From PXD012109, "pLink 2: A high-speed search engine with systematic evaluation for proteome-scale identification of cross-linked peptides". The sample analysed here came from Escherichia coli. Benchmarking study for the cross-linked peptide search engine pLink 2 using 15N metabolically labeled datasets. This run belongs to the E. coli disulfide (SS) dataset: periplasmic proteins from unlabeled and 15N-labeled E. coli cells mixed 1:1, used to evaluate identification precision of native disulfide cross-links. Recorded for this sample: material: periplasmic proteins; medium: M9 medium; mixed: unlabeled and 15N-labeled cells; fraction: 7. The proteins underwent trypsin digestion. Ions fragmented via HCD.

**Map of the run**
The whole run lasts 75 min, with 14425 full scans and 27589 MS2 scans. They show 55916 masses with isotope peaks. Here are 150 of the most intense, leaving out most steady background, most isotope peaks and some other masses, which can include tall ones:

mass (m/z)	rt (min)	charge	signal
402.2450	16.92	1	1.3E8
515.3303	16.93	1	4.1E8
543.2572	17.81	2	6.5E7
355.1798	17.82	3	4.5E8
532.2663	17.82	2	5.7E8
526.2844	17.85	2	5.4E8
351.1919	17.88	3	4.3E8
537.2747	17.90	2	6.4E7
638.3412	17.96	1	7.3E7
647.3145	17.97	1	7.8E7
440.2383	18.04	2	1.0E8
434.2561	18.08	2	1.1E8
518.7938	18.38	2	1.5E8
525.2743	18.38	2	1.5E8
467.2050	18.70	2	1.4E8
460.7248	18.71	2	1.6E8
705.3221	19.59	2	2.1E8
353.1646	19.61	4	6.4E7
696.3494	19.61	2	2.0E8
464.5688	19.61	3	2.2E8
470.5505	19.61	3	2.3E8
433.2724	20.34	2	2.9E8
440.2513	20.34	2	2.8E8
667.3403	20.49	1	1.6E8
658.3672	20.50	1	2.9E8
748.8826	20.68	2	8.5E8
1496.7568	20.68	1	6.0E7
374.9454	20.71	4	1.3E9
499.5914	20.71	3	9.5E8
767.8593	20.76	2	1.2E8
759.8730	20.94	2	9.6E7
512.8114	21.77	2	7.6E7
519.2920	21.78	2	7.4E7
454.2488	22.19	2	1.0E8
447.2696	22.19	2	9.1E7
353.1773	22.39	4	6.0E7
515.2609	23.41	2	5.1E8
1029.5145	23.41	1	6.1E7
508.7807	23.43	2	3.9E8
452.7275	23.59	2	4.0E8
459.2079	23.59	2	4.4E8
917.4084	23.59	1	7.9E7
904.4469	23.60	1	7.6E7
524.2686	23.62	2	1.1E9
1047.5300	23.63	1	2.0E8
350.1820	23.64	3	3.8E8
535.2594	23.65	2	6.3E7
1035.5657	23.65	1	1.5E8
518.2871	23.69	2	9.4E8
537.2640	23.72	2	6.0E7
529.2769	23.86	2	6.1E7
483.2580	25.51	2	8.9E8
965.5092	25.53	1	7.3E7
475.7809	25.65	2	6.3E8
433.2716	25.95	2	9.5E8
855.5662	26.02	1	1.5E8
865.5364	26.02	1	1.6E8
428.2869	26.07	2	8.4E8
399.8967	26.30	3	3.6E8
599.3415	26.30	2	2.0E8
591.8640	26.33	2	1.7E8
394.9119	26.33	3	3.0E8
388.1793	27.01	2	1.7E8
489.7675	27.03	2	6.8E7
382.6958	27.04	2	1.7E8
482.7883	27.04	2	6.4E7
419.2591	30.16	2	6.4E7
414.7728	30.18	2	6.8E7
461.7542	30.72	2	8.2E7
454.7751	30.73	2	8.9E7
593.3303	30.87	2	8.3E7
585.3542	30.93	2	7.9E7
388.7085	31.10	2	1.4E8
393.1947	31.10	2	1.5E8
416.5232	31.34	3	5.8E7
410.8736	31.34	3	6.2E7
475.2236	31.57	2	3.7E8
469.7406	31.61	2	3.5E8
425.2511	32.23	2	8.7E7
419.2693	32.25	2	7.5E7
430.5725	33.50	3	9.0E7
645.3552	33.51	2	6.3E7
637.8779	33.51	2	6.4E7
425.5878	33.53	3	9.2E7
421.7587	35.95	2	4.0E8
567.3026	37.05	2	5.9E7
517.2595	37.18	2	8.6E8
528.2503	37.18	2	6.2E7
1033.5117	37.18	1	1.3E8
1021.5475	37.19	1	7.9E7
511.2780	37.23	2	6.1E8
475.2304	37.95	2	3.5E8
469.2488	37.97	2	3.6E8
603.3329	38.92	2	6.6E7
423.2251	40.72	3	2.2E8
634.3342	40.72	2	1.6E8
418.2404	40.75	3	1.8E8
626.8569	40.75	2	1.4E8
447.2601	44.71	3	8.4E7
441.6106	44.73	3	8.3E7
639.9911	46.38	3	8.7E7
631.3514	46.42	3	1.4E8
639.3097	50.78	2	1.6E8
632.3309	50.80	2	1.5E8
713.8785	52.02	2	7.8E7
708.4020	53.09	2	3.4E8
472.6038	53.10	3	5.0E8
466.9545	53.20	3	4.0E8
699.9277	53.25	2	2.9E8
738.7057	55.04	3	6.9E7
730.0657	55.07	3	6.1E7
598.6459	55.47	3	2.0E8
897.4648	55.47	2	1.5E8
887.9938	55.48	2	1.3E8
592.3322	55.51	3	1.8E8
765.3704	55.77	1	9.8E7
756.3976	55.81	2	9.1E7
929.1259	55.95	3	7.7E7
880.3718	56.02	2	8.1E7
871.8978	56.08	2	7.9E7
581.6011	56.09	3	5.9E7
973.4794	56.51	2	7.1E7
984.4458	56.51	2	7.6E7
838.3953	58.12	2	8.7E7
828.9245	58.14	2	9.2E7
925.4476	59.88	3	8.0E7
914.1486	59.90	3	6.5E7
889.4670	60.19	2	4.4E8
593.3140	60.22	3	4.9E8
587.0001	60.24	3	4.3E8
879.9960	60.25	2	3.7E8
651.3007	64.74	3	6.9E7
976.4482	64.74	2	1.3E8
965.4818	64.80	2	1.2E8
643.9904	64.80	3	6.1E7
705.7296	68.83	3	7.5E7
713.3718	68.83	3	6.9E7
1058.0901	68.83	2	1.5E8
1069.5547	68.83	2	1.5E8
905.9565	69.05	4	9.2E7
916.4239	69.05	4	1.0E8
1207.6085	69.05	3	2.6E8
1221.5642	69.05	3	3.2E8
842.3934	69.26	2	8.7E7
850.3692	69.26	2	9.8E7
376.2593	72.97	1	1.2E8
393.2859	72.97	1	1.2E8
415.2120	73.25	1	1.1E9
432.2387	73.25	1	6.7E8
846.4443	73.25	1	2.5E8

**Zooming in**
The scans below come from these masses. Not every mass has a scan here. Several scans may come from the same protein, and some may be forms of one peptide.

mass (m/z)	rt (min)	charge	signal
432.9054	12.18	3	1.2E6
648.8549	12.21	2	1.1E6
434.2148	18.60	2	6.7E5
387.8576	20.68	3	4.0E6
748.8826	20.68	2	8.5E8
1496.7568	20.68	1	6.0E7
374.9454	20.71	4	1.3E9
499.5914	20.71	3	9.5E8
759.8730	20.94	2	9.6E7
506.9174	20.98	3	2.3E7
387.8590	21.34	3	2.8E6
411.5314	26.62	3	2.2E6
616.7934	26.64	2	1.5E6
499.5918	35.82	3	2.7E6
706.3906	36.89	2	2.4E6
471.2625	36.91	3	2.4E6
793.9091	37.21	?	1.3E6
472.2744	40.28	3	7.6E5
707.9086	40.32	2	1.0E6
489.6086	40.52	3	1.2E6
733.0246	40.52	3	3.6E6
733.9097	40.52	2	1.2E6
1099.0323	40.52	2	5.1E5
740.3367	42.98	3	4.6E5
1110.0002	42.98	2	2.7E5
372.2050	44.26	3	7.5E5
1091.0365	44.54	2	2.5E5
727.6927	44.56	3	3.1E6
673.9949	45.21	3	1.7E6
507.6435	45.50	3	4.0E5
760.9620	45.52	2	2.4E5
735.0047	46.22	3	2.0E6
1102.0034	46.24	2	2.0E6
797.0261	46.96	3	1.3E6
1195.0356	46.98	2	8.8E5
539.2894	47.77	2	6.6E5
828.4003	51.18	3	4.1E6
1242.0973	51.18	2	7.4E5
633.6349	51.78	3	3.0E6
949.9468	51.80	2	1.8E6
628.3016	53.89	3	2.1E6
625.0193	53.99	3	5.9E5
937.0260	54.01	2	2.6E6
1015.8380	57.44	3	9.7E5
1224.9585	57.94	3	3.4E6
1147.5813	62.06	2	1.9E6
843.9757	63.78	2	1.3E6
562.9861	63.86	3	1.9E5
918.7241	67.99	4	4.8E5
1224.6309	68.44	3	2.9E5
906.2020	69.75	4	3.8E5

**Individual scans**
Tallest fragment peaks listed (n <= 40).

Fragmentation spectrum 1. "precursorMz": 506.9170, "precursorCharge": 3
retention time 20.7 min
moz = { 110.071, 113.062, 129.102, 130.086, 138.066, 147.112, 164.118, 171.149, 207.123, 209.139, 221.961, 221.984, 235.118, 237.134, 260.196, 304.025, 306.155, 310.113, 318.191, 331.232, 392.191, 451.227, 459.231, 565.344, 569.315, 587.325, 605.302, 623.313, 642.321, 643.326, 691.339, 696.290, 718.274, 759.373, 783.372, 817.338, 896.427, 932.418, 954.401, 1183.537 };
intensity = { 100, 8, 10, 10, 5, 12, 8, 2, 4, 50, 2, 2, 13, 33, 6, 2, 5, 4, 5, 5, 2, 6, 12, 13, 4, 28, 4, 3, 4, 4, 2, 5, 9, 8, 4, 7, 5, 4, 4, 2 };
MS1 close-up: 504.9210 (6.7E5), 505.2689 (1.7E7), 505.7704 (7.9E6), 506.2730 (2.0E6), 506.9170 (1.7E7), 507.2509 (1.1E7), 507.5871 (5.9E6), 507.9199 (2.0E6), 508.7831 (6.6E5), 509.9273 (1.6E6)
Peptide candidates:
1) HVVDATHGDPHALK + a sodium ion in place of a proton (+21.982 Da) (site open) (prob. 90%)
From: Glutamyl endopeptidase (sspA, P0C1U8, Staphylococcus aureus), a common contaminant
Matched peaks:
110.071  imm(H)
129.102  y1-H2O
130.086  y1-NH3
147.112  y1
207.123  int PH-CO
209.139  a2
235.118  int PH
237.134  b2
260.196  y2
306.155  int PHA
318.191  b3-H2O
331.232  y3
451.227  b4
565.344  y5
605.302  b6-H2O
623.313  b6
691.339  y13^2
759.373  y7
896.427  y8
954.401  b9
1183.537  y11

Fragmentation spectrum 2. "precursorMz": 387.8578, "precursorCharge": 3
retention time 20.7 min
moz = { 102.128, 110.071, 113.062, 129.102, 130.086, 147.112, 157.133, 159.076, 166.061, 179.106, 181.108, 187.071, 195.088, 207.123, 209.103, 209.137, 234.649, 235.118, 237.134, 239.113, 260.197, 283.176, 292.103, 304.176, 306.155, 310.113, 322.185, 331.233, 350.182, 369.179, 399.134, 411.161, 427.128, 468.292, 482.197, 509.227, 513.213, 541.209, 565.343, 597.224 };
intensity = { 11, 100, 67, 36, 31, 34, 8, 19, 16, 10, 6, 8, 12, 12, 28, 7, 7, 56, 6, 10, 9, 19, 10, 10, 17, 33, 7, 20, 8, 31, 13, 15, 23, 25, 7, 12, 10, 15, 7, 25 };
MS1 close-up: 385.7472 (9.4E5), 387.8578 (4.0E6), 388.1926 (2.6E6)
Relative to scan 1, the neutral mass is about 357.18 Da lighter. Shared peaks include scan 1's y1, y2, y3 and y5. Shifted by that mass: that scan's b9 to 597.224 (b6 here).
Peptide candidates:
1) DATHGDPHALK (prob. 90%)
From: Glutamyl endopeptidase (sspA, P0C1U8, Staphylococcus aureus), a common contaminant
Matched peaks:
110.071  imm(H)
129.102  y1-H2O
130.086  y1-NH3
147.112  y1
159.076  a2
187.071  b2
234.649  y4^2
260.197  y2
283.176  y5^2
306.155  int PHA
310.113  int HGD
322.185  int HAL
331.233  y3
411.161  int THGD
468.292  y4
482.197  b5
565.343  y5
597.224  b6

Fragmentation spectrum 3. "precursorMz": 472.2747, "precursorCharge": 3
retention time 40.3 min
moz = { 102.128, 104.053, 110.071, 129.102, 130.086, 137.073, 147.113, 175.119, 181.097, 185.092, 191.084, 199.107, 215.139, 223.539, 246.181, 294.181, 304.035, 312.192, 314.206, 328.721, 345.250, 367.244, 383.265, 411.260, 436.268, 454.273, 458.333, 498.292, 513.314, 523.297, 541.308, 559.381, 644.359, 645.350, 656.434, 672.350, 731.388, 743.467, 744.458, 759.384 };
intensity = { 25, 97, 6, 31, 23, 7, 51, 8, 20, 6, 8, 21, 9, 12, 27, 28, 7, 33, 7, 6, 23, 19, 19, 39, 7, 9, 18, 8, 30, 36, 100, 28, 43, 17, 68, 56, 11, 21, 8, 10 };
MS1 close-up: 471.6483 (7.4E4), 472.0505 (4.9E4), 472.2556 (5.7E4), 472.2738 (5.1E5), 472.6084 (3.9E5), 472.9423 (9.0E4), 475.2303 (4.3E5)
Peptide candidates:
1) RPLSSMSPTIVVK (prob. 99%)
From: Glutathione hydrolase proenzyme (ggt, P18956)
Matched peaks:
104.053  imm(M)
129.102  y1-H2O
130.086  y1-NH3
147.113  y1
175.119  b3-H2O^2
181.097  int PT-H2O
185.092  int SP
199.107  int PT
215.139  int TI
246.181  y2
294.181  int PTI-H2O
312.192  int PTI
314.206  int TIV
328.721  y6^2
345.250  y3
367.244  b3
411.260  int PTIV
436.268  b4-H2O
454.273  b4
458.333  y4
513.314  a5
523.297  b5-H2O
541.308  b5
559.381  y5
644.359  a6
656.434  y6
672.350  b6
731.388  a7
743.467  y7
759.384  b7

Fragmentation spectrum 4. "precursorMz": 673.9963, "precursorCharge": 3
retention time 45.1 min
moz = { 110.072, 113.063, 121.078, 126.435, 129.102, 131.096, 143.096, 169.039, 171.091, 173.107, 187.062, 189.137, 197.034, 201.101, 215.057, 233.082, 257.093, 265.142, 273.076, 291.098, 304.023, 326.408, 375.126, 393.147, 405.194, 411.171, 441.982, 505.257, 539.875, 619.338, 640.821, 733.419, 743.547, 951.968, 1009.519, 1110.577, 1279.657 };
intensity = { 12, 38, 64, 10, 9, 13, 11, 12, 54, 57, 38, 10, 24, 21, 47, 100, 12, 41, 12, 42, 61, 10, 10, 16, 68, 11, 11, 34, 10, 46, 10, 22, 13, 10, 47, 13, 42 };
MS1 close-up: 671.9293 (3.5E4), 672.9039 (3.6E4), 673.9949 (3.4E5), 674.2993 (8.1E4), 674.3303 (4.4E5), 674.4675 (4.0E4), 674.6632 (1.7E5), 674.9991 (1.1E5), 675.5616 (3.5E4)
Peptide candidates:
1) KYNC(nem)IYTIKSEFEEK (prob. 60%)
From: Glucosyltransferase (waaJ, A0A9Q6ZN64), if the peptide is right
Matched peaks:
129.102  y1-H2O
405.194  y3
505.257  y8^2
1009.519  y8
1110.577  y9

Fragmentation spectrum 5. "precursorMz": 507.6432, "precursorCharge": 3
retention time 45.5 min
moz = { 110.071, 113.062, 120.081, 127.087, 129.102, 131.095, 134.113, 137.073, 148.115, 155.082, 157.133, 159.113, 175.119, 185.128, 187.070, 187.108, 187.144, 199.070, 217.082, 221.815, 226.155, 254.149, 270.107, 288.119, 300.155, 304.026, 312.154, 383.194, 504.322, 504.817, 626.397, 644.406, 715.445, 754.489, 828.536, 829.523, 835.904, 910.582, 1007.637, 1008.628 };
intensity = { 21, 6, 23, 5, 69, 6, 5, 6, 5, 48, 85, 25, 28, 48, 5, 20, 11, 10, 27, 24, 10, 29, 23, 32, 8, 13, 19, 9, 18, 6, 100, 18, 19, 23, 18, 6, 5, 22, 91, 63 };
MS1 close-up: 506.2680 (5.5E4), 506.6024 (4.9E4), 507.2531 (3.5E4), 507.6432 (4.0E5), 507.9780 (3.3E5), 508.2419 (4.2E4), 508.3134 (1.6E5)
Peptide candidates:
1) LADTLPGVKPQLIR (prob. 99%)
From: 2-octaprenylphenol hydroxylase (ubiI, P25535)
Matched peaks:
127.087  int PG-CO
155.082  int PG
157.133  a2
175.119  y1
185.128  b2
187.070  int AD
199.070  int DT-H2O
217.082  int DT
226.155  int KP
254.149  int PGV
270.107  int ADT-H2O
288.119  int ADT
300.155  b3
383.194  b4-H2O
504.322  y9^2
626.397  y5
754.489  y6
910.582  y8
1007.637  y9

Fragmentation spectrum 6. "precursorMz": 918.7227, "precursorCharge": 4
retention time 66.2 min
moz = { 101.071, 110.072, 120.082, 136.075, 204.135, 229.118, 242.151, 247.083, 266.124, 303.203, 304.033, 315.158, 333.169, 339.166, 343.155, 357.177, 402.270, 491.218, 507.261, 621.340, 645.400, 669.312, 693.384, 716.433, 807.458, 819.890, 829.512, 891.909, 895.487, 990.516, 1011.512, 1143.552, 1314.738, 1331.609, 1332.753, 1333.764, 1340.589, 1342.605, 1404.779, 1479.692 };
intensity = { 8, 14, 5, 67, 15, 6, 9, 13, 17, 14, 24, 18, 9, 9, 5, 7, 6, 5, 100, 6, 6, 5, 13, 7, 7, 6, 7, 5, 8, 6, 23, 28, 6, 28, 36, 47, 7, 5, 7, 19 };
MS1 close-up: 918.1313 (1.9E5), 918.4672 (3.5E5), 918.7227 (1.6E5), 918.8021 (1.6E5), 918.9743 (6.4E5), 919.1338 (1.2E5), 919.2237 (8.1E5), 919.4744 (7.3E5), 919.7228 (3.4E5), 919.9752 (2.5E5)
Peptide candidates:
1) HQITDTTNGHYAPVTYIQVEAPTGTFIASGVVVGK (prob. 60%)
From: Glutamyl endopeptidase (sspA, P0C1U8, Staphylococcus aureus), a common contaminant, if the peptide is right
Matched peaks:
101.071  imm(Q)
110.072  imm(H)
120.082  imm(F)
136.075  imm(Y)
204.135  y2
266.124  b2
303.203  y3
339.166  int QVE-H2O
357.177  int QVE
402.270  y4
645.400  y7
693.384  y15-H2O^2
716.433  y8
807.458  y17-H2O^2
829.512  y9
891.909  b16-NH3^2
1314.738  y14-H2O
1332.753  y14
1333.764  y14 M+1

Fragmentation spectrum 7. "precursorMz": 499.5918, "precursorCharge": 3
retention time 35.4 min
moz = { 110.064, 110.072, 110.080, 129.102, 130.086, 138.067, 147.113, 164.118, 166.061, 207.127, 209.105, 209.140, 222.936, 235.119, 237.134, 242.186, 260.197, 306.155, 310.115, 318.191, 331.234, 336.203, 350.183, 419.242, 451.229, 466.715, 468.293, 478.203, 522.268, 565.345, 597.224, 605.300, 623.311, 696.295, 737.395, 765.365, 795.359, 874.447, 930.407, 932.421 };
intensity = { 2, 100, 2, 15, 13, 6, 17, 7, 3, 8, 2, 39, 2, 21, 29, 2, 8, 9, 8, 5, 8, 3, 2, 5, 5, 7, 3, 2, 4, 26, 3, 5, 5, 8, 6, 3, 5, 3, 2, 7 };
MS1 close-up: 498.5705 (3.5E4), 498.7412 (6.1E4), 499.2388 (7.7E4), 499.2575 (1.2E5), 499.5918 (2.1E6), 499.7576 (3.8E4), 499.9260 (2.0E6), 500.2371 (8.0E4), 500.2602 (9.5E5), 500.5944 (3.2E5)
Against scan 1, the neutral mass is about 21.98 Da lighter. Shared peaks include scan 1's b2, b4, b6, y1, y2, y3 and y5. Shifted by that mass: that scan's b9 to 932.421, y7 to 737.395, y8 to 874.447.
Peptide candidates:
1) HVVDATHGDPHALK (prob. 99%)
From: Glutamyl endopeptidase (sspA, P0C1U8, Staphylococcus aureus), a common contaminant
Matched peaks:
110.064  b2-H2O^2
110.072  imm(H)
129.102  y1-H2O
130.086  y1-NH3
147.113  y1
209.105  int HA
209.140  a2
235.119  int PH
237.134  b2
242.186  y2-H2O
260.197  y2
306.155  int PHA
310.115  int HGD
318.191  b3-H2O
331.234  y3
336.203  b3
419.242  int PHAL
451.229  b4
466.715  b9^2
468.293  y4
522.268  b5
565.345  y5
605.300  b6-H2O
623.311  b6
737.395  y7
874.447  y8
932.421  b9

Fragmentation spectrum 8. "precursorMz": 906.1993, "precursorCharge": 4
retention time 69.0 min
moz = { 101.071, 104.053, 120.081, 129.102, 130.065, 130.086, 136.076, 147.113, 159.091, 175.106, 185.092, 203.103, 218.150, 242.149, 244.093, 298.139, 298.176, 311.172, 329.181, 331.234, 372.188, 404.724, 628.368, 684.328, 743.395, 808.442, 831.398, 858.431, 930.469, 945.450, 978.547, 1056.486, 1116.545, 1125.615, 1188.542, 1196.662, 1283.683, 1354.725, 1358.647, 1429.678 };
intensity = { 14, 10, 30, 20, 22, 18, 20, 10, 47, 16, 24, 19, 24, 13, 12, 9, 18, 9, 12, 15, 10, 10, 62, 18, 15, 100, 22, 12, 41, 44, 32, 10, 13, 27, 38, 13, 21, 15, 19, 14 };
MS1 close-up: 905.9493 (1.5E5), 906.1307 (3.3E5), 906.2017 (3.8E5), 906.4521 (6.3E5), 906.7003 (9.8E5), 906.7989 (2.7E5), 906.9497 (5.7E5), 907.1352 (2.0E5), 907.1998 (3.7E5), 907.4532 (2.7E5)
Peptide candidates: unknown
Some peaks fit a peptide that may have been co-isolated: KQDPSGAFVWTTYAALQSLQAGLNQSDDPAEIAK/4 at m/z 905.95, with y1 147.113, y2 218.150, y3 331.234, b3 372.188, y6 628.368, b7 684.328, y7 743.395, b8 831.398, b9 930.469, y9 945.450, b10 1116.545

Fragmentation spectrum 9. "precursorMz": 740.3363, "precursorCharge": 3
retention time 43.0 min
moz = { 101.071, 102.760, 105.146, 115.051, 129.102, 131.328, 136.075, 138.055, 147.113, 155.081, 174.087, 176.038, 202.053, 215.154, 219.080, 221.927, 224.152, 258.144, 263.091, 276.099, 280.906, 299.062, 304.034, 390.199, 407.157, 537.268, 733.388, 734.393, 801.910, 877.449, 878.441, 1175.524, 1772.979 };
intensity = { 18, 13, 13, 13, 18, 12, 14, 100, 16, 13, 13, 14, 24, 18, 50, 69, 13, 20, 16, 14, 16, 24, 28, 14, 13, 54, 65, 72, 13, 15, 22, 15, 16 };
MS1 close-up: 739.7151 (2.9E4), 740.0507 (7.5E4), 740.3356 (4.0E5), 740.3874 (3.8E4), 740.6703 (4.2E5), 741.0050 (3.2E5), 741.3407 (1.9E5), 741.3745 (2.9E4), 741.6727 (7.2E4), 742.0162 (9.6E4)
Peptide candidates:
1) AM(ox)QYDLSTTGGNSGSPVFNEK (prob. 90%)
From: Glutamyl endopeptidase (sspA, P0C1U8, Staphylococcus aureus), a common contaminant
Matched peaks:
101.071  imm(Q)
129.102  y1-H2O
136.075  imm(Y)
147.113  y1
155.081  b2-CH4SO
219.080  b2
258.144  y2-H2O
390.199  y3
407.157  int QYD
537.268  y4
733.388  y6
877.449  y8
1175.524  y12-NH3

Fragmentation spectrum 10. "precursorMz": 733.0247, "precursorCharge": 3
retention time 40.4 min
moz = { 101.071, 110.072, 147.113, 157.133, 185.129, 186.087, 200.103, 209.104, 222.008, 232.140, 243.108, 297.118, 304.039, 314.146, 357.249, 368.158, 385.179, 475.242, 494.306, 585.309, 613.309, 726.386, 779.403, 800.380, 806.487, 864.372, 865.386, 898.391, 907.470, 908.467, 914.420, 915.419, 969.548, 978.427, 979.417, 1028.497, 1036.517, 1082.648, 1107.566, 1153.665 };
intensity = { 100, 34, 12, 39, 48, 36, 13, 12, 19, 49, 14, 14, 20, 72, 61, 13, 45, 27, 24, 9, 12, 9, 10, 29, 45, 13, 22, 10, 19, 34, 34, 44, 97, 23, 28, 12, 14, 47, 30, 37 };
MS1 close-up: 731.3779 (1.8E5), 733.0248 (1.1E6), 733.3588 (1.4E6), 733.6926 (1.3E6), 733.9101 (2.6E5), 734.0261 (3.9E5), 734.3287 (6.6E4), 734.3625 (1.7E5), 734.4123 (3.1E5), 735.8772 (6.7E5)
Peptide candidates:
1) LAIAHSADQQALNGGQM(ox)GWGR (prob. 90%)
From: Chaperone SurA (surA, P0ABZ8)
Matched peaks:
101.071  imm(Q)
110.072  imm(H)
157.133  a2
185.129  b2
232.140  y2
243.108  int GGQ
475.242  y4
779.403  b8
800.380  y8-CH4SO
864.372  y8
907.470  b9
914.420  y9-CH4SO
978.427  y9

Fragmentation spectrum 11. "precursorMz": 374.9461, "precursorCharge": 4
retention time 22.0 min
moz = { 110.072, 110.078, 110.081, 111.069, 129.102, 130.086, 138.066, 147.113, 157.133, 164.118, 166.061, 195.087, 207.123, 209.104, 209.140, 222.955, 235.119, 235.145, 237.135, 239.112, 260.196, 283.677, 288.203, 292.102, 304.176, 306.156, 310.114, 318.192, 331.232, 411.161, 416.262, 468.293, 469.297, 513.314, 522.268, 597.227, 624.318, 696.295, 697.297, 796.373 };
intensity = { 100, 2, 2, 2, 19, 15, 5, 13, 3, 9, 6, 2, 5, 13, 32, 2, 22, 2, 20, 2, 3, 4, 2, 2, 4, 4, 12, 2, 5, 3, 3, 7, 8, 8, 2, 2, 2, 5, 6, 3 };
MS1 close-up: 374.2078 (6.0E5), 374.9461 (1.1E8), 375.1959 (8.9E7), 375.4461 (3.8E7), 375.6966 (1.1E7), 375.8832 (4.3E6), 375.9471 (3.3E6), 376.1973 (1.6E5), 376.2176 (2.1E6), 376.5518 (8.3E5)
The same neutral mass as scan 7, in a different charge state, but 13 min earlier. The peaks in common include scan 7's b2, b5, y1, y2, y3 and y4.
Peptide candidates:
1) HVVDATHGDPHALK (prob. 90%)
From: Glutamyl endopeptidase (sspA, P0C1U8, Staphylococcus aureus), a common contaminant
Matched peaks:
110.072  imm(H)
129.102  y1-H2O
130.086  y1-NH3
147.113  y1
195.087  int HG
207.123  int PH-CO
209.104  int HA
209.140  a2
235.119  int PH
237.135  b2
239.112  int TH
260.196  y2
306.156  int PHA
310.114  int HGD
318.192  b3-H2O
331.232  y3
411.161  int THGD
468.293  y4
522.268  b5

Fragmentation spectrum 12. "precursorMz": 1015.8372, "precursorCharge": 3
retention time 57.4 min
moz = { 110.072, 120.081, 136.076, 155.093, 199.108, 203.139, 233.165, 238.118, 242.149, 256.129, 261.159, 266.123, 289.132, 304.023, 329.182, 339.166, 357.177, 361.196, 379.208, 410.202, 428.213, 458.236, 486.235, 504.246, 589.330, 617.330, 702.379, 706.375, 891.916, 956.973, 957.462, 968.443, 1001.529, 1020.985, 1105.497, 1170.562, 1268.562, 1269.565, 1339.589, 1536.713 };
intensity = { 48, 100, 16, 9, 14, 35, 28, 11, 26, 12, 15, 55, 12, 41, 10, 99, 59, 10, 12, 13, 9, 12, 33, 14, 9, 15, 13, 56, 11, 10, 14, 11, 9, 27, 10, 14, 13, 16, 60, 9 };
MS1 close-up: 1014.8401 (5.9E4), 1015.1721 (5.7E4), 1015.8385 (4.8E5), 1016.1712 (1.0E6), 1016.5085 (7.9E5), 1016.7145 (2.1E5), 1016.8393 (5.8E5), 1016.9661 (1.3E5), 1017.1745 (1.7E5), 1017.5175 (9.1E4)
Peptide candidates:
1) HQITDTTNGHYAPVTYIQVEAPTGTFIA (prob. 90%)
From: Glutamyl endopeptidase (sspA, P0C1U8, Staphylococcus aureus), a common contaminant
Matched peaks:
110.072  imm(H)
120.081  imm(F)
136.076  imm(Y)
199.108  int PT
203.139  y2
233.165  int FI-CO
238.118  int PTG-H2O
242.149  int QI
256.129  int PTG
261.159  int FI
266.123  b2
339.166  int QVE-H2O
357.177  int QVE
361.196  b3-H2O
379.208  b3
428.213  int QVEA
504.246  int PTGTF
617.330  int PTGTFI
702.379  int PVTYIQ
706.375  y7
968.443  b9
1020.985  b18^2
1105.497  b10
1170.562  b21^2
1268.562  b11
1269.565  b11 M+1
1339.589  b12

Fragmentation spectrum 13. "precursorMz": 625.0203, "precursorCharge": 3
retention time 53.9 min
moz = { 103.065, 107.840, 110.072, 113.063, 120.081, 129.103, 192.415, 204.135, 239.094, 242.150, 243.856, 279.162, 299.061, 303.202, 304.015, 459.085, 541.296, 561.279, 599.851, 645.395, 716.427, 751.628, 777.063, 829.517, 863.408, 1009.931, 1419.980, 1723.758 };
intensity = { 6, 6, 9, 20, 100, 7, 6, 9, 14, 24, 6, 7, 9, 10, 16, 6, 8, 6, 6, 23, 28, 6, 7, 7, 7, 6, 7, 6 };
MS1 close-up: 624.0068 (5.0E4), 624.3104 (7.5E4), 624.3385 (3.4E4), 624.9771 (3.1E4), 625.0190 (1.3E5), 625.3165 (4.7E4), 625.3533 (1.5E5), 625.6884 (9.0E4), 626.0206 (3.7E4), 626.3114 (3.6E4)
Peptide candidates:
1) IQVEAPTGTFIASGVVVGK (prob. 90%)
From: Glutamyl endopeptidase (sspA, P0C1U8, Staphylococcus aureus), a common contaminant
Matched peaks:
120.081  imm(F)
129.103  y1-H2O
204.135  y2
242.150  b2
303.202  y3
541.296  b5
645.395  y7
716.427  y8
829.517  y9

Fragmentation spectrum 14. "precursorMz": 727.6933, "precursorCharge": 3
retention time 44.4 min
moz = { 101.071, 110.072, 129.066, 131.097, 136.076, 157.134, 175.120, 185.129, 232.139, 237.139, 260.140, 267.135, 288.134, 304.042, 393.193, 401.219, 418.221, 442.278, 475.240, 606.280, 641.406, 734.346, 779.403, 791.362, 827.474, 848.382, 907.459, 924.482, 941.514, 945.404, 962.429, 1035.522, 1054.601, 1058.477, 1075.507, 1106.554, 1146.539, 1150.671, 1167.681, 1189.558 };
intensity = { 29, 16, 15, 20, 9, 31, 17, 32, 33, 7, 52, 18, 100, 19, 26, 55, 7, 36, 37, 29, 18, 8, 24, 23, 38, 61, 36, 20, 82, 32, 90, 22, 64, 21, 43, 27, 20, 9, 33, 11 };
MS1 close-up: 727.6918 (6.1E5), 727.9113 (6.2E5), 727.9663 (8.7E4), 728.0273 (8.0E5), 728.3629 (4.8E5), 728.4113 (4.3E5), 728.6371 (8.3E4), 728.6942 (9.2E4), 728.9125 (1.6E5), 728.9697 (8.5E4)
Relative to scan 10, this peptide measures about 15.99 Da lighter. The peaks in common include scan 10's b2, b8, b9, y2 and y4. Shifted by that mass: that scan's y8 to 848.382, y9 to 962.429.
Peptide candidates:
1) LAIAHSADQQALNGGQMGWGR (prob. 99%)
From: Chaperone SurA (surA, P0ABZ8)
Matched peaks:
101.071  imm(Q)
110.072  imm(H)
157.134  a2
175.120  y1
185.129  b2
232.139  y2
418.221  y3
475.240  y4
606.280  y5
734.346  y6
779.403  b8
791.362  y7
848.382  y8
907.459  b9
945.404  y9-NH3
962.429  y9
1035.522  b10
1058.477  y10-NH3
1075.507  y10
1106.554  b11
1146.539  y11

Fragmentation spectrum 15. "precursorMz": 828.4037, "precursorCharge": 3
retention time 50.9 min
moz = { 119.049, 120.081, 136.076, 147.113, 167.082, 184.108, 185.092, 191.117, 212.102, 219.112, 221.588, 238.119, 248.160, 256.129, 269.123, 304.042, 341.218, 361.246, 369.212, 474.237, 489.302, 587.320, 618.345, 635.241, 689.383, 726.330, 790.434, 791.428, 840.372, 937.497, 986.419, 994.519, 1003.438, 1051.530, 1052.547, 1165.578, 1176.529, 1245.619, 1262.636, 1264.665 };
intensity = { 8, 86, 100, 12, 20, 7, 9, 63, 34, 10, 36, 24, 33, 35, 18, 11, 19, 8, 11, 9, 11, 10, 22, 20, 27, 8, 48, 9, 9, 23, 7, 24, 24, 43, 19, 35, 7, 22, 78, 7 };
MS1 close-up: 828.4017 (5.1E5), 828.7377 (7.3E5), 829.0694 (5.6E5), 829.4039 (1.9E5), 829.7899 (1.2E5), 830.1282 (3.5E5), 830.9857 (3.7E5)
Peptide candidates:
1) AFPSAINQDNYPNGGFTAEQITK (prob. 99%)
From: Glutamyl endopeptidase (sspA, P0C1U8, Staphylococcus aureus), a common contaminant
Matched peaks:
120.081  imm(F)
136.076  imm(Y)
147.113  y1
167.082  int PS-H2O
184.108  int PN-CO
185.092  int PS
191.117  a2
212.102  int PN
219.112  b2
238.119  int PSA-H2O
248.160  y2
256.129  int PSA
269.123  int PNG
361.246  y3
369.212  int PSAI
474.237  b5
489.302  y4
587.320  b6
618.345  y5
689.383  y6
790.434  y7
937.497  y8
994.519  y9
1051.530  y10
1165.578  y11
1245.619  y12-NH3
1262.636  y12

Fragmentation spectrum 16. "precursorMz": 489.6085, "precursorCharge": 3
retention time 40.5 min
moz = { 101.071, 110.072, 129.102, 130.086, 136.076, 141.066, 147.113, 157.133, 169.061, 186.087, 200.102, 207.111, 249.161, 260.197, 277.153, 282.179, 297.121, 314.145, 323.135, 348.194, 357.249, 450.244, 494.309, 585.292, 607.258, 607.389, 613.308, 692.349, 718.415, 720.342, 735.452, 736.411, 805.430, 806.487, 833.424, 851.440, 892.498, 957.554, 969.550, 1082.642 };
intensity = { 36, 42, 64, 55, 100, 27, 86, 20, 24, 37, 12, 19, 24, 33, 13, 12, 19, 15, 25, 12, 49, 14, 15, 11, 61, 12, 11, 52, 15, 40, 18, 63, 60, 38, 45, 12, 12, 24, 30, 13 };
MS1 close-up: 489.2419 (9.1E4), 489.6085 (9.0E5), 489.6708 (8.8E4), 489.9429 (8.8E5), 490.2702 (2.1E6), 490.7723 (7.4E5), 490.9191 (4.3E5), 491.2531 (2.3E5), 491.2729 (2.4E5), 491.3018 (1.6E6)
Peptide candidates:
1) ANQALYAQLHPIK (prob. 99%)
From: Iron(III) enterobactin esterase (fes, P13039)
Matched peaks:
101.071  imm(Q)
110.072  imm(H)
129.102  y1-H2O
130.086  y1-NH3
136.076  imm(Y)
147.113  y1
169.061  b2-NH3
186.087  b2
200.102  int QA
249.161  int LY-CO
260.197  y2
277.153  int LY
297.121  b3-NH3
314.145  b3
348.194  int ALY
357.249  y3
450.244  int AQLH
494.309  y4
607.389  y5
718.415  y6-NH3
735.452  y6
806.487  y7
969.550  y8
1082.642  y9

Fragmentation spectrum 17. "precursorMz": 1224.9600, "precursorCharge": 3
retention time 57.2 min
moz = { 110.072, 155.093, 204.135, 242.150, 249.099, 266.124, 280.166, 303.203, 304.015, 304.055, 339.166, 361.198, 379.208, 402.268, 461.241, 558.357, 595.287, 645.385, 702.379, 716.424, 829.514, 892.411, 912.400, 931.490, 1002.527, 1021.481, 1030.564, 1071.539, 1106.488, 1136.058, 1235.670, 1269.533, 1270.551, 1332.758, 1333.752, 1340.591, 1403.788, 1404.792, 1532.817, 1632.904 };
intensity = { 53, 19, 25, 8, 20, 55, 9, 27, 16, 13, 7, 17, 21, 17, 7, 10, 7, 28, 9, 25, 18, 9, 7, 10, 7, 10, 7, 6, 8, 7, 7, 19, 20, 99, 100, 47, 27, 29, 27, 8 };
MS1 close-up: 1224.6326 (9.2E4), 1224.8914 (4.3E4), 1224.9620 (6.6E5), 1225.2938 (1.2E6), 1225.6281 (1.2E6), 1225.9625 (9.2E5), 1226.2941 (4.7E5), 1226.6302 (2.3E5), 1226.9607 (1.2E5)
Relative to scan 13, this peptide measures about 1799.82 Da heavier. Recurring here: scan 13's y2, y3, y7, y8 and y9.
Peptide candidates:
1) HQITDTTN(deam)GHYAPVTYIQVEAPTGTFIASGVVVGK (prob. 95%)
From: Glutamyl endopeptidase (sspA, P0C1U8, Staphylococcus aureus), a common contaminant
Matched peaks:
110.072  imm(H)
204.135  y2
242.150  int QI
249.099  b2-NH3
266.124  b2
303.203  y3
361.198  b3-H2O
379.208  b3
402.268  y4
461.241  int PVTY
558.357  y6
595.287  b5
645.385  y7
702.379  int PVTYIQ
716.424  y8
829.514  y9
892.411  b16-NH3^2
912.400  b8
1021.481  b18^2
1106.488  b10
1269.533  b11
1332.758  y14
1333.752  y14 M+1
1340.591  b12
1403.788  y15
1404.792  y15 M+1
1532.817  y16

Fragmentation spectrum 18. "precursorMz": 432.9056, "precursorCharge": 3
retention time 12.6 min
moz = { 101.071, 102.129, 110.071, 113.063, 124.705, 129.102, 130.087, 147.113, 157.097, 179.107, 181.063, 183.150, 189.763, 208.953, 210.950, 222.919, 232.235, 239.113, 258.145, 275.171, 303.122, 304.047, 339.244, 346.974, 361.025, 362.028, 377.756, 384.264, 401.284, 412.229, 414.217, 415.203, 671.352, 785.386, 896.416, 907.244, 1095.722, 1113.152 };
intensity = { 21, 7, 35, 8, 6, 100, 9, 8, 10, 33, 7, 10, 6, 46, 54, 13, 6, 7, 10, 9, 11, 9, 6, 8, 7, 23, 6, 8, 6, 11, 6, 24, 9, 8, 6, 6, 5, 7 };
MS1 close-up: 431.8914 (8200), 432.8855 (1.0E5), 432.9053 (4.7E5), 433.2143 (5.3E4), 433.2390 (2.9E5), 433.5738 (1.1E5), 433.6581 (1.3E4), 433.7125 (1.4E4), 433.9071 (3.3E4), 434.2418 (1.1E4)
Peptide candidates:
1) KVGVQNGTTHQK (prob. 99%)
From: Putative ABC transporter arginine-binding protein 2 (artI, P30859)
Matched peaks:
101.071  imm(Q)
110.071  imm(H)
129.102  y1-H2O
130.087  y1-NH3
147.113  y1
258.145  y2-NH3
275.171  y2
384.264  b4
412.229  y3
671.352  y6
785.386  y7
896.416  y8-NH3

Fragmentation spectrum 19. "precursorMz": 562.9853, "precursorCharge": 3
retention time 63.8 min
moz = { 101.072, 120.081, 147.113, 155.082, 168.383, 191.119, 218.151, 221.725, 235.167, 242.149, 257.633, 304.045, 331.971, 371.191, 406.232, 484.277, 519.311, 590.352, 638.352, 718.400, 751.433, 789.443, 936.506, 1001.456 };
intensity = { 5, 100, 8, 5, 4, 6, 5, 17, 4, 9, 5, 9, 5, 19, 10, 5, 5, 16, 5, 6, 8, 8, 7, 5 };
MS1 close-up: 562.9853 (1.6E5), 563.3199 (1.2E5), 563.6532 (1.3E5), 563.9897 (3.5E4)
Peptide candidates:
1) IQELPGIFAQALSTAK (prob. 99%)
From: Chaperone SurA (surA, P0ABZ8)
Matched peaks:
101.072  imm(Q)
120.081  imm(F)
147.113  y1
155.082  int PG
218.151  y2
242.149  b2
371.191  b3
406.232  y4
484.277  b4
519.311  y5
590.352  y6
638.352  b6
718.400  y7
751.433  b7
789.443  y8
936.506  y9

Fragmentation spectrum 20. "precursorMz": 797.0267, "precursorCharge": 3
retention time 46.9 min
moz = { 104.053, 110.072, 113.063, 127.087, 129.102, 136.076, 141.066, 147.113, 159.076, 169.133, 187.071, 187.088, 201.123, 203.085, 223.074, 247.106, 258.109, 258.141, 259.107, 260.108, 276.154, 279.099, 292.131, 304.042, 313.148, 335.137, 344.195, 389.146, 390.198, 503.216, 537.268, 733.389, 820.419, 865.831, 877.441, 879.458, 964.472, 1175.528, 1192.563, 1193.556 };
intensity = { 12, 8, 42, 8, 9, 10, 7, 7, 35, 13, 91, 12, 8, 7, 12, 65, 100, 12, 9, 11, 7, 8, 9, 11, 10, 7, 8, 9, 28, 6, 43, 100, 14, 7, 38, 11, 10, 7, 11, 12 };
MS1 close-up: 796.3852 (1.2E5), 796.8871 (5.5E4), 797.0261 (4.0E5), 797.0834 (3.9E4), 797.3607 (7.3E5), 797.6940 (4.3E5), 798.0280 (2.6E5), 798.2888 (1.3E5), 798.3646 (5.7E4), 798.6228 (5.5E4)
Relative to scan 9, this peptide measures about 170.07 Da heavier. Recurring here: that scan's y1, y3, y4, y6 and y8. Moved by the same mass: scan 9's b2 to 389.146 (b4 here).
Peptide candidates:
1) GEAMQYDLSTTGGNSGSPVFNEK (prob. 99%)
From: Glutamyl endopeptidase (sspA, P0C1U8, Staphylococcus aureus), a common contaminant
Matched peaks:
104.053  imm(M)
129.102  y1-H2O
136.076  imm(Y)
147.113  y1
159.076  a2
187.071  b2
187.088  y3-NH3^2
201.123  int LS
203.085  int AM
258.109  b3
258.141  y2-H2O
260.108  int MQ
276.154  y2
279.099  int YD
292.131  int QY
344.195  int PVF
389.146  b4
390.198  y3
537.268  y4
733.389  y6
820.419  y7
877.441  y8
964.472  y9
1175.528  y12-NH3
1192.563  y12

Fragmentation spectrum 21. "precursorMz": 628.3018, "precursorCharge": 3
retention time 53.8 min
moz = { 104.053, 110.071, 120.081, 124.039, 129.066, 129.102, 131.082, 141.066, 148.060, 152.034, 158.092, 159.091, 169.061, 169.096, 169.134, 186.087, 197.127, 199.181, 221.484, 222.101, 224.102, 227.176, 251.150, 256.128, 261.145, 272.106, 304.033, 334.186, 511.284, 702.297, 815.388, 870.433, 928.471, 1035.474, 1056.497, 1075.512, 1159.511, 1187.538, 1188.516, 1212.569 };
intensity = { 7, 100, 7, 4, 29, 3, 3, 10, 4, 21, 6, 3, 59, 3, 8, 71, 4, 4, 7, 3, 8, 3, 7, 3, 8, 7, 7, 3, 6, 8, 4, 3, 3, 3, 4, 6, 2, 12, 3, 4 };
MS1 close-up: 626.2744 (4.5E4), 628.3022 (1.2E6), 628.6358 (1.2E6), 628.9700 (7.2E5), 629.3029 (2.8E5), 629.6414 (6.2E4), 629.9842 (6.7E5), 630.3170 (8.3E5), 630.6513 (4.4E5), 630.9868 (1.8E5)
Peptide candidates:
1) GQMSAPVHSSFGWHLIE (prob. 80%)
From: Chaperone SurA (surA, P0ABZ8), if the peptide is right
Matched peaks:
104.053  imm(M)
110.071  imm(H)
120.081  imm(F)
148.060  y1
158.092  a2
159.091  imm(W)
169.061  b2-NH3
169.096  int AP
169.134  int PV-CO
186.087  b2
197.127  int PV
199.181  int LI-CO
227.176  int LI
251.150  int HL
256.128  int SAP
261.145  y2
334.186  int PVH
511.284  y4
1075.512  y9
1212.569  y10

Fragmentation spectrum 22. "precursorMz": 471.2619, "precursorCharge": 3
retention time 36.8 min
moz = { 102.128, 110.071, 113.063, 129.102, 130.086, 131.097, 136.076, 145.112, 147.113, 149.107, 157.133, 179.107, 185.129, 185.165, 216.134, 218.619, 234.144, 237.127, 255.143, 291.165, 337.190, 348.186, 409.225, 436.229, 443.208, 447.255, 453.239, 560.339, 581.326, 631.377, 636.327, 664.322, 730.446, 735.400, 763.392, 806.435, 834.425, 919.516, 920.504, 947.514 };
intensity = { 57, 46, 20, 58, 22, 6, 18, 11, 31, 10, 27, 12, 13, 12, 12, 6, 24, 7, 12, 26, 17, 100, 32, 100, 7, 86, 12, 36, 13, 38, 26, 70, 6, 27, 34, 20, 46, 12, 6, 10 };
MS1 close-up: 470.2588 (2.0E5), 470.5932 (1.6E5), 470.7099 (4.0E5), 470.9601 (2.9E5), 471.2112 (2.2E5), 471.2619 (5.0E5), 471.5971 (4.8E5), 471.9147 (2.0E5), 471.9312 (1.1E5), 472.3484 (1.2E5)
Peptide candidates:
1) EPARPMVAIVGGSK (prob. 99%)
From: Phosphoglycerate kinase (pgk, Q8XD03)
Matched peaks:
129.102  y1-H2O
130.086  y1-NH3
147.113  y1
157.133  int AI-CO
185.129  int AI
216.134  y2-H2O
218.619  b4-H2O^2
234.144  y2
291.165  y3
348.186  y4
436.229  b4-H2O
447.255  y5
560.339  y6
631.377  y7
664.322  b6-H2O
730.446  y8
763.392  b7-H2O
834.425  b8-H2O
947.514  b9-H2O

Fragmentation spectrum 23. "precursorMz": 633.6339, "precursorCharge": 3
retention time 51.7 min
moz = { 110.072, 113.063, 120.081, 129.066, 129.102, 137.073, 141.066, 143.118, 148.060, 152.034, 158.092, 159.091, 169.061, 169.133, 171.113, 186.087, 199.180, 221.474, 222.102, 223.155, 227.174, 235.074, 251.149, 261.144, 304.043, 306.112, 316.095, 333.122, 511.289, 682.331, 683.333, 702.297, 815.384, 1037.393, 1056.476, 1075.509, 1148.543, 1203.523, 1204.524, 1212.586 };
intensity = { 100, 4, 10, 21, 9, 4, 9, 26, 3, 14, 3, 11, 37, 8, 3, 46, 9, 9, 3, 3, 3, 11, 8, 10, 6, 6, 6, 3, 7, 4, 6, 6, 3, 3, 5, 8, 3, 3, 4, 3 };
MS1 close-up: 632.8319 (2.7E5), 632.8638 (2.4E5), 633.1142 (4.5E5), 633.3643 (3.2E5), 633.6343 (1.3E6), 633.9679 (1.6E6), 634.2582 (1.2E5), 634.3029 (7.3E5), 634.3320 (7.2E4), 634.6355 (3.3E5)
Peptide candidates:
1) GQM(ox)SAPVHSSFGWHLIE (prob. 85%)
From: Chaperone SurA (surA, P0ABZ8)
Matched peaks:
110.072  imm(H)
120.081  imm(F)
148.060  y1
158.092  a2
159.091  imm(W)
169.061  b2-NH3
186.087  b2
199.180  int LI-CO
223.155  int HL-CO
227.174  int LI
235.074  int M(ox)S
251.149  int HL
261.144  y2
306.112  int M(ox)SA
316.095  b3-NH3
333.122  b3
511.289  y4
1075.509  y9
1212.586  y10

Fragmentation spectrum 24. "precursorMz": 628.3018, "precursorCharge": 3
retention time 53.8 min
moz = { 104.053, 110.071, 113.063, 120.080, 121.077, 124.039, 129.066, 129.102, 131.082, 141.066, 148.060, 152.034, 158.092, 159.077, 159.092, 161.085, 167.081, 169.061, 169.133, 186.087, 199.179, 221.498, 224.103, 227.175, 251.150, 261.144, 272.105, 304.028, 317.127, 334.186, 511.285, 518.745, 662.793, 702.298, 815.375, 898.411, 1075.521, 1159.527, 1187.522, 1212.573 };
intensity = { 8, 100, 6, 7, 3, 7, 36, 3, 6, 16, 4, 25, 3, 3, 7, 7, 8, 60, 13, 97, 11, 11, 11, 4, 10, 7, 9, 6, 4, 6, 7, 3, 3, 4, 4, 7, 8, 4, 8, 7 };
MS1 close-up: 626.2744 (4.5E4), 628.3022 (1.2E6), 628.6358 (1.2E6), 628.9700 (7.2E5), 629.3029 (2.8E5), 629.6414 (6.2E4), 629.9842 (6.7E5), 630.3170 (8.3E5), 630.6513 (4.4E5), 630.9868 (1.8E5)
Compared with scan 23, this peptide measures about 16.00 Da lighter. Recurring here: scan 23's b2, y1, y2, y4, y9 and y10. Shifted by that mass: that scan's b3 to 317.127.
Peptide candidates:
1) GQMSAPVHSSFGWHLIE (prob. 90%)
From: Chaperone SurA (surA, P0ABZ8)
Matched peaks:
104.053  imm(M)
110.071  imm(H)
120.080  imm(F)
131.082  int SA-CO
141.066  int SA-H2O
148.060  y1
158.092  a2
159.077  int SA
159.092  imm(W)
169.061  b2-NH3
186.087  b2
199.179  int LI-CO
227.175  int LI
251.150  int HL
261.144  y2
317.127  b3
334.186  int PVH
511.285  y4
1075.521  y9
1212.573  y10

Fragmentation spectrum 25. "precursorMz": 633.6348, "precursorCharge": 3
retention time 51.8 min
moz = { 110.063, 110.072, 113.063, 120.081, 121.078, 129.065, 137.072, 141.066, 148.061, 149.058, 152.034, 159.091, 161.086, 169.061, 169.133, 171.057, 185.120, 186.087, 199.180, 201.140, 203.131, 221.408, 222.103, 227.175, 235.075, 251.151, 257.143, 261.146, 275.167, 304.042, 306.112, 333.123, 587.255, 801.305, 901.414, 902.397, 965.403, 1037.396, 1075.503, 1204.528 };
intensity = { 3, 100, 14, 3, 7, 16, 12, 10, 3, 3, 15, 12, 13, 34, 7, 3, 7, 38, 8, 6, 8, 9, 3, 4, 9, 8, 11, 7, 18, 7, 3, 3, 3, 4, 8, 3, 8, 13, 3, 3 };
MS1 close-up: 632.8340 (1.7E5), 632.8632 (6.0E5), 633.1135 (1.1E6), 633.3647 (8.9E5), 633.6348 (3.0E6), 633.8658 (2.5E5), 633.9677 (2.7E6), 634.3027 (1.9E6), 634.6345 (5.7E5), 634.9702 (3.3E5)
Peptide candidates:
1) GQM(ox)SAPVHSSFGWHLIE (prob. 35%)
From: Chaperone SurA (surA, P0ABZ8), if the peptide is right
Matched peaks:
110.072  imm(H)
120.081  imm(F)
148.061  y1
159.091  imm(W)
169.061  b2-NH3
186.087  b2
199.180  int LI-CO
227.175  int LI
235.075  int M(ox)S
251.151  int HL
261.146  y2
306.112  int M(ox)SA
333.123  b3

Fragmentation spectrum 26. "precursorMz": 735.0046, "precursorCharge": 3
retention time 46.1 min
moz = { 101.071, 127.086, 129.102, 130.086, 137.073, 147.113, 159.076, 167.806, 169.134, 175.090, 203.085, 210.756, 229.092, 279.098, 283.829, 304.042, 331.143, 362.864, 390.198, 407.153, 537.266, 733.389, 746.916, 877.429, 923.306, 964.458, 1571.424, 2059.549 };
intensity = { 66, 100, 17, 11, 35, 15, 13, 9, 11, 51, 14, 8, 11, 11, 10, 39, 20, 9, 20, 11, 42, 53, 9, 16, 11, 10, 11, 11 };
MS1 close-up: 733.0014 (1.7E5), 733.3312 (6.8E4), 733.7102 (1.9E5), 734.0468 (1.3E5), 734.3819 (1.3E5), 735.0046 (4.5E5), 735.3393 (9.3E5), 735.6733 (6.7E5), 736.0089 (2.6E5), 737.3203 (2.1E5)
Compared with scan 9, this peptide measures about 16.00 Da lighter. Recurring here: that scan's y1, y3, y4 and y6. Shifted by that mass: that scan's b2 to 203.085.
Peptide candidates:
1) AMQYDLSTTGGNSGSPVFNEK (prob. 90%)
From: Glutamyl endopeptidase (sspA, P0C1U8, Staphylococcus aureus), a common contaminant
Matched peaks:
101.071  imm(Q)
129.102  y1-H2O
130.086  y1-NH3
147.113  y1
175.090  a2
203.085  b2
229.092  int GGN
331.143  b3
390.198  y3
407.153  int QYD
537.266  y4
733.389  y6

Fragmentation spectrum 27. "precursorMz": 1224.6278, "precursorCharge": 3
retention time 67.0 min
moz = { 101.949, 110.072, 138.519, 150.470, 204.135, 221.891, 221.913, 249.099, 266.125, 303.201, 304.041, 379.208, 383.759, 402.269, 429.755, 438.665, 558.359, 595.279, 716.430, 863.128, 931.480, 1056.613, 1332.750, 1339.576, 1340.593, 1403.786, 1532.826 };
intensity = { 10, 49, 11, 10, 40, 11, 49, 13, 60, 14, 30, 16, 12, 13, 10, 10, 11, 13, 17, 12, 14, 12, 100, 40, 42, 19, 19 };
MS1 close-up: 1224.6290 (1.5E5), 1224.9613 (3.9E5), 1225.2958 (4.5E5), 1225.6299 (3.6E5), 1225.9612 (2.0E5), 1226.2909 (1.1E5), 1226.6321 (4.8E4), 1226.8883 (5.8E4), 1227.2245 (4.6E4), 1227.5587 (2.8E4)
Against scan 17, this peptide measures about 1.00 Da lighter. The peaks in common include scan 17's y2, y3, y4, y6, y8, y14, y15 and y16.
Peptide candidates:
1) HQITDTTNGHYAPVTYIQVEAPTGTFIASGVVVGK (prob. 90%)
From: Glutamyl endopeptidase (sspA, P0C1U8, Staphylococcus aureus), a common contaminant
Matched peaks:
110.072  imm(H)
204.135  y2
249.099  b2-NH3
266.125  b2
303.201  y3
379.208  b3
402.269  y4
558.359  y6
595.279  b5
716.430  y8
1332.750  y14
1403.786  y15
1532.826  y16

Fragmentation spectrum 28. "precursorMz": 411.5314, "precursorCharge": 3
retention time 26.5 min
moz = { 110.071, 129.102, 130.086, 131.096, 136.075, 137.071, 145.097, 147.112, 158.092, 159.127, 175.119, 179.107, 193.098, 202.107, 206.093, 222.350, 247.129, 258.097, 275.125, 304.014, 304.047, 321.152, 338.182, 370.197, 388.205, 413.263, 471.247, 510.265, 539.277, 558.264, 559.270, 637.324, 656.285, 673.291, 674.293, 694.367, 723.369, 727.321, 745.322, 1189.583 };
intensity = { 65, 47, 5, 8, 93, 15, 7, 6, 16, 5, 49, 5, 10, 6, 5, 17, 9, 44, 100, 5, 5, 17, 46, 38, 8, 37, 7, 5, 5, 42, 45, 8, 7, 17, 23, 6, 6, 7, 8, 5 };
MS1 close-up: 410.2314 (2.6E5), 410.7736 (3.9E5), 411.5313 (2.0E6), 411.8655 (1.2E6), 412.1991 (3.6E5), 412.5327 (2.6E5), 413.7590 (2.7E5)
Peptide candidates:
1) HHITADGYYR (prob. 99%)
From: Large ribosomal subunit protein bL32 (rpmF, P0A7N5)
Matched peaks:
110.071  imm(H)
136.075  imm(Y)
158.092  y1-NH3
175.119  y1
247.129  a2
275.125  b2
321.152  y2-NH3
338.182  y2
370.197  b3-H2O
388.205  b3
471.247  b4-H2O
558.264  y4
673.291  y5

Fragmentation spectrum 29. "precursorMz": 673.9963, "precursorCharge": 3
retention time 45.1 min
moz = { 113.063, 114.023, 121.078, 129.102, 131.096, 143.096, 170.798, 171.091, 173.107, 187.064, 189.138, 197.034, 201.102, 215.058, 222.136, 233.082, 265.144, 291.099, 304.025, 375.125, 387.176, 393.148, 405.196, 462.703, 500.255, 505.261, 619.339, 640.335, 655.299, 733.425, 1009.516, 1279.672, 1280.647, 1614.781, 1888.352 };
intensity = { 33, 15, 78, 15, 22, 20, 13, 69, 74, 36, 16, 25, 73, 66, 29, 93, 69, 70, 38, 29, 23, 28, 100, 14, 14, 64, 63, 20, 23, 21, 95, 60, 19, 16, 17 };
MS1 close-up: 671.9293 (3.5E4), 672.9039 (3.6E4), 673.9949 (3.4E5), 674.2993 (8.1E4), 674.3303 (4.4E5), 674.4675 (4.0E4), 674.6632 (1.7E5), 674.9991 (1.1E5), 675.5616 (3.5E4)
Peptide candidates:
1) KYNC(nem)IYTIKSEFEEK (prob. 60%)
From: Glucosyltransferase (waaJ, A0A9Q6ZN64), if the peptide is right
Matched peaks:
129.102  y1-H2O
405.196  y3
505.261  y8^2
1009.516  y8
1614.781  y12

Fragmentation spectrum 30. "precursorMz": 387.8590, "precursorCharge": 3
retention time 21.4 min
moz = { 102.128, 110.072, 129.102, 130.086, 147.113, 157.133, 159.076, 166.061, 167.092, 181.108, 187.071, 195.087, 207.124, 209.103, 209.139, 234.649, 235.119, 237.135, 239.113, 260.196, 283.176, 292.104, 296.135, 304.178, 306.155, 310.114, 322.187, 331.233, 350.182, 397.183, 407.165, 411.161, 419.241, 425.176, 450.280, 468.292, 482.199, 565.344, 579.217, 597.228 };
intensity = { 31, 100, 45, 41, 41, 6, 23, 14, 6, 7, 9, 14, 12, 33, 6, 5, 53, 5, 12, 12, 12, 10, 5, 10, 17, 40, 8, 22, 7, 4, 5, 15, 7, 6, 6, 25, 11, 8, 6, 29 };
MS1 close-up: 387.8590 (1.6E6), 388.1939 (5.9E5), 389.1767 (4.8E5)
Same precursor as scan 2. Shared peaks include scan 2's b6, y1, y2, y3, y4, y4^2, y5 and y5^2.
Peptide candidates:
1) DATHGDPHALK (prob. 99%)
From: Glutamyl endopeptidase (sspA, P0C1U8, Staphylococcus aureus), a common contaminant
Matched peaks:
110.072  imm(H)
129.102  y1-H2O
130.086  y1-NH3
147.113  y1
159.076  a2
167.092  int HG-CO
181.108  int HA-CO
187.071  b2
195.087  int HG
207.124  int PH-CO
209.103  int HA
234.649  y4^2
235.119  int PH
239.113  int TH
260.196  y2
283.176  y5^2
296.135  int THG
306.155  int PHA
310.114  int HGD
322.187  int HAL
331.233  y3
397.183  a4
407.165  b4-H2O
411.161  int THGD
419.241  int PHAL
425.176  b4
450.280  y4-H2O
468.292  y4
482.199  b5
565.344  y5
579.217  b6-H2O
597.228  b6

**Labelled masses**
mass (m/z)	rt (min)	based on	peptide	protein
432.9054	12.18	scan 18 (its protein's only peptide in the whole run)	KVGVQNGTTHQK	artI (rests on one peptide)
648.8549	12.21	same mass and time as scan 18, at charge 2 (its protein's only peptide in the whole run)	KVGVQNGTTHQK	artI (rests on one peptide)
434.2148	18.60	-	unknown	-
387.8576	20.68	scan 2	DATHGDPHALK	sspA of Staphylococcus aureus, a contaminant
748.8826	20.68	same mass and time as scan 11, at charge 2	HVVDATHGDPHALK	sspA of Staphylococcus aureus, a contaminant
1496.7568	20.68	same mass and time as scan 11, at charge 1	HVVDATHGDPHALK	sspA of Staphylococcus aureus, a contaminant
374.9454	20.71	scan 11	HVVDATHGDPHALK	sspA of Staphylococcus aureus, a contaminant
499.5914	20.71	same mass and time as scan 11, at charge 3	HVVDATHGDPHALK	sspA of Staphylococcus aureus, a contaminant
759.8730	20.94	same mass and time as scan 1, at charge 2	HVVDATHGDPHALK with a sodium ion in place of a proton (+21.982 Da) (unlocalised)	sspA of Staphylococcus aureus, a contaminant
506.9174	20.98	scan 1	HVVDATHGDPHALK plus a sodium ion in place of a proton (+21.982 Da), site not determined	sspA of Staphylococcus aureus, a contaminant
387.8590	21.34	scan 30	DATHGDPHALK	sspA of Staphylococcus aureus, a contaminant
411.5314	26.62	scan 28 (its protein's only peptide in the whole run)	HHITADGYYR	rpmF (rests on one peptide)
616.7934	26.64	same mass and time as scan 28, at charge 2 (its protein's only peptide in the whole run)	HHITADGYYR	rpmF (rests on one peptide)
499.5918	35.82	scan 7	HVVDATHGDPHALK	sspA of Staphylococcus aureus, a contaminant
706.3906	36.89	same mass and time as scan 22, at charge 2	EPARPMVAIVGGSK	pgk
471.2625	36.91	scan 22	EPARPMVAIVGGSK	pgk
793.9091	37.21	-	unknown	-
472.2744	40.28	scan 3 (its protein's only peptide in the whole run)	RPLSSMSPTIVVK	ggt (rests on one peptide)
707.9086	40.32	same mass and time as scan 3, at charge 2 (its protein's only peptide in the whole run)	RPLSSMSPTIVVK	ggt (rests on one peptide)
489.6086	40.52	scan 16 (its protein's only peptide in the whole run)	ANQALYAQLHPIK	fes (rests on one peptide)
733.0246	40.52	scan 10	LAIAHSADQQALNGGQM(ox)GWGR	surA
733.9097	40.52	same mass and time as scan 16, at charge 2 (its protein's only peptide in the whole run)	ANQALYAQLHPIK	fes (rests on one peptide)
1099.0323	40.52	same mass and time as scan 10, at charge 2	LAIAHSADQQALNGGQM(ox)GWGR	surA
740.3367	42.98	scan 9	AM(ox)QYDLSTTGGNSGSPVFNEK	sspA of Staphylococcus aureus, a contaminant
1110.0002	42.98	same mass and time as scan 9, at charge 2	AM(ox)QYDLSTTGGNSGSPVFNEK	sspA of Staphylococcus aureus, a contaminant
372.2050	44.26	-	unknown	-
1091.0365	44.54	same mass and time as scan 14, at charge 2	LAIAHSADQQALNGGQMGWGR	surA
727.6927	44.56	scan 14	LAIAHSADQQALNGGQMGWGR	surA
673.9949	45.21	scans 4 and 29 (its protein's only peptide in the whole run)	KYNC(nem)IYTIKSEFEEK (uncertain)	waaJ, if the peptide is right (rests on one peptide)
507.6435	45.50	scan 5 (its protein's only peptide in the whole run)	LADTLPGVKPQLIR	ubiI (rests on one peptide)
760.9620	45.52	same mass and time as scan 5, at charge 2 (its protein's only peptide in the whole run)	LADTLPGVKPQLIR	ubiI (rests on one peptide)
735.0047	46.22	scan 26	AMQYDLSTTGGNSGSPVFNEK	sspA of Staphylococcus aureus, a contaminant
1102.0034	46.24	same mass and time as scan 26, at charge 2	AMQYDLSTTGGNSGSPVFNEK	sspA of Staphylococcus aureus, a contaminant
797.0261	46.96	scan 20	GEAMQYDLSTTGGNSGSPVFNEK	sspA of Staphylococcus aureus, a contaminant
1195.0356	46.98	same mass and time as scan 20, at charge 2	GEAMQYDLSTTGGNSGSPVFNEK	sspA of Staphylococcus aureus, a contaminant
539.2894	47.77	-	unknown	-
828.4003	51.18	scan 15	AFPSAINQDNYPNGGFTAEQITK	sspA of Staphylococcus aureus, a contaminant
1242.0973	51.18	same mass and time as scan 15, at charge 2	AFPSAINQDNYPNGGFTAEQITK	sspA of Staphylococcus aureus, a contaminant
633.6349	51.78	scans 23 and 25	GQM(ox)SAPVHSSFGWHLIE	surA
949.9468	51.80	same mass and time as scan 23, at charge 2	GQM(ox)SAPVHSSFGWHLIE	surA
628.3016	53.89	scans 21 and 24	GQMSAPVHSSFGWHLIE	surA
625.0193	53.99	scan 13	IQVEAPTGTFIASGVVVGK	sspA of Staphylococcus aureus, a contaminant
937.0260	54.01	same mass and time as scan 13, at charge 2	IQVEAPTGTFIASGVVVGK	sspA of Staphylococcus aureus, a contaminant
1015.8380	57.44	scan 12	HQITDTTNGHYAPVTYIQVEAPTGTFIA	sspA of Staphylococcus aureus, a contaminant
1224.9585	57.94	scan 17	HQITDTTN(deam)GHYAPVTYIQVEAPTGTFIASGVVVGK	sspA of Staphylococcus aureus, a contaminant
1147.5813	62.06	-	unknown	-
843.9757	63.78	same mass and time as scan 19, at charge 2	IQELPGIFAQALSTAK	surA
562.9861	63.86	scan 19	IQELPGIFAQALSTAK	surA
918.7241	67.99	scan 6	HQITDTTNGHYAPVTYIQVEAPTGTFIASGVVVGK (uncertain)	sspA of Staphylococcus aureus, a contaminant, if the peptide is right
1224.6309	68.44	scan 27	HQITDTTNGHYAPVTYIQVEAPTGTFIASGVVVGK	sspA of Staphylococcus aureus, a contaminant
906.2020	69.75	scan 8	unknown	-

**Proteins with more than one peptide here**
- Scans 1, 2, 7, 9, 11, 12, 13, 15, 17, 20, 26, 27 and 30: 8 peptides of Glutamyl endopeptidase (sspA, P0C1U8, Staphylococcus aureus), a common contaminant. These scans cover residues 77-111, 119-155 and 223-245 of its 336 residues. Scan 6 may belong here too.
- Scans 10, 14, 19, 23 and 24: 3 peptides of Chaperone SurA (surA, P0ABZ8). These scans cover residues 215-251 and 363-379 of its 428 residues. Scans 21 and 25 may belong here too.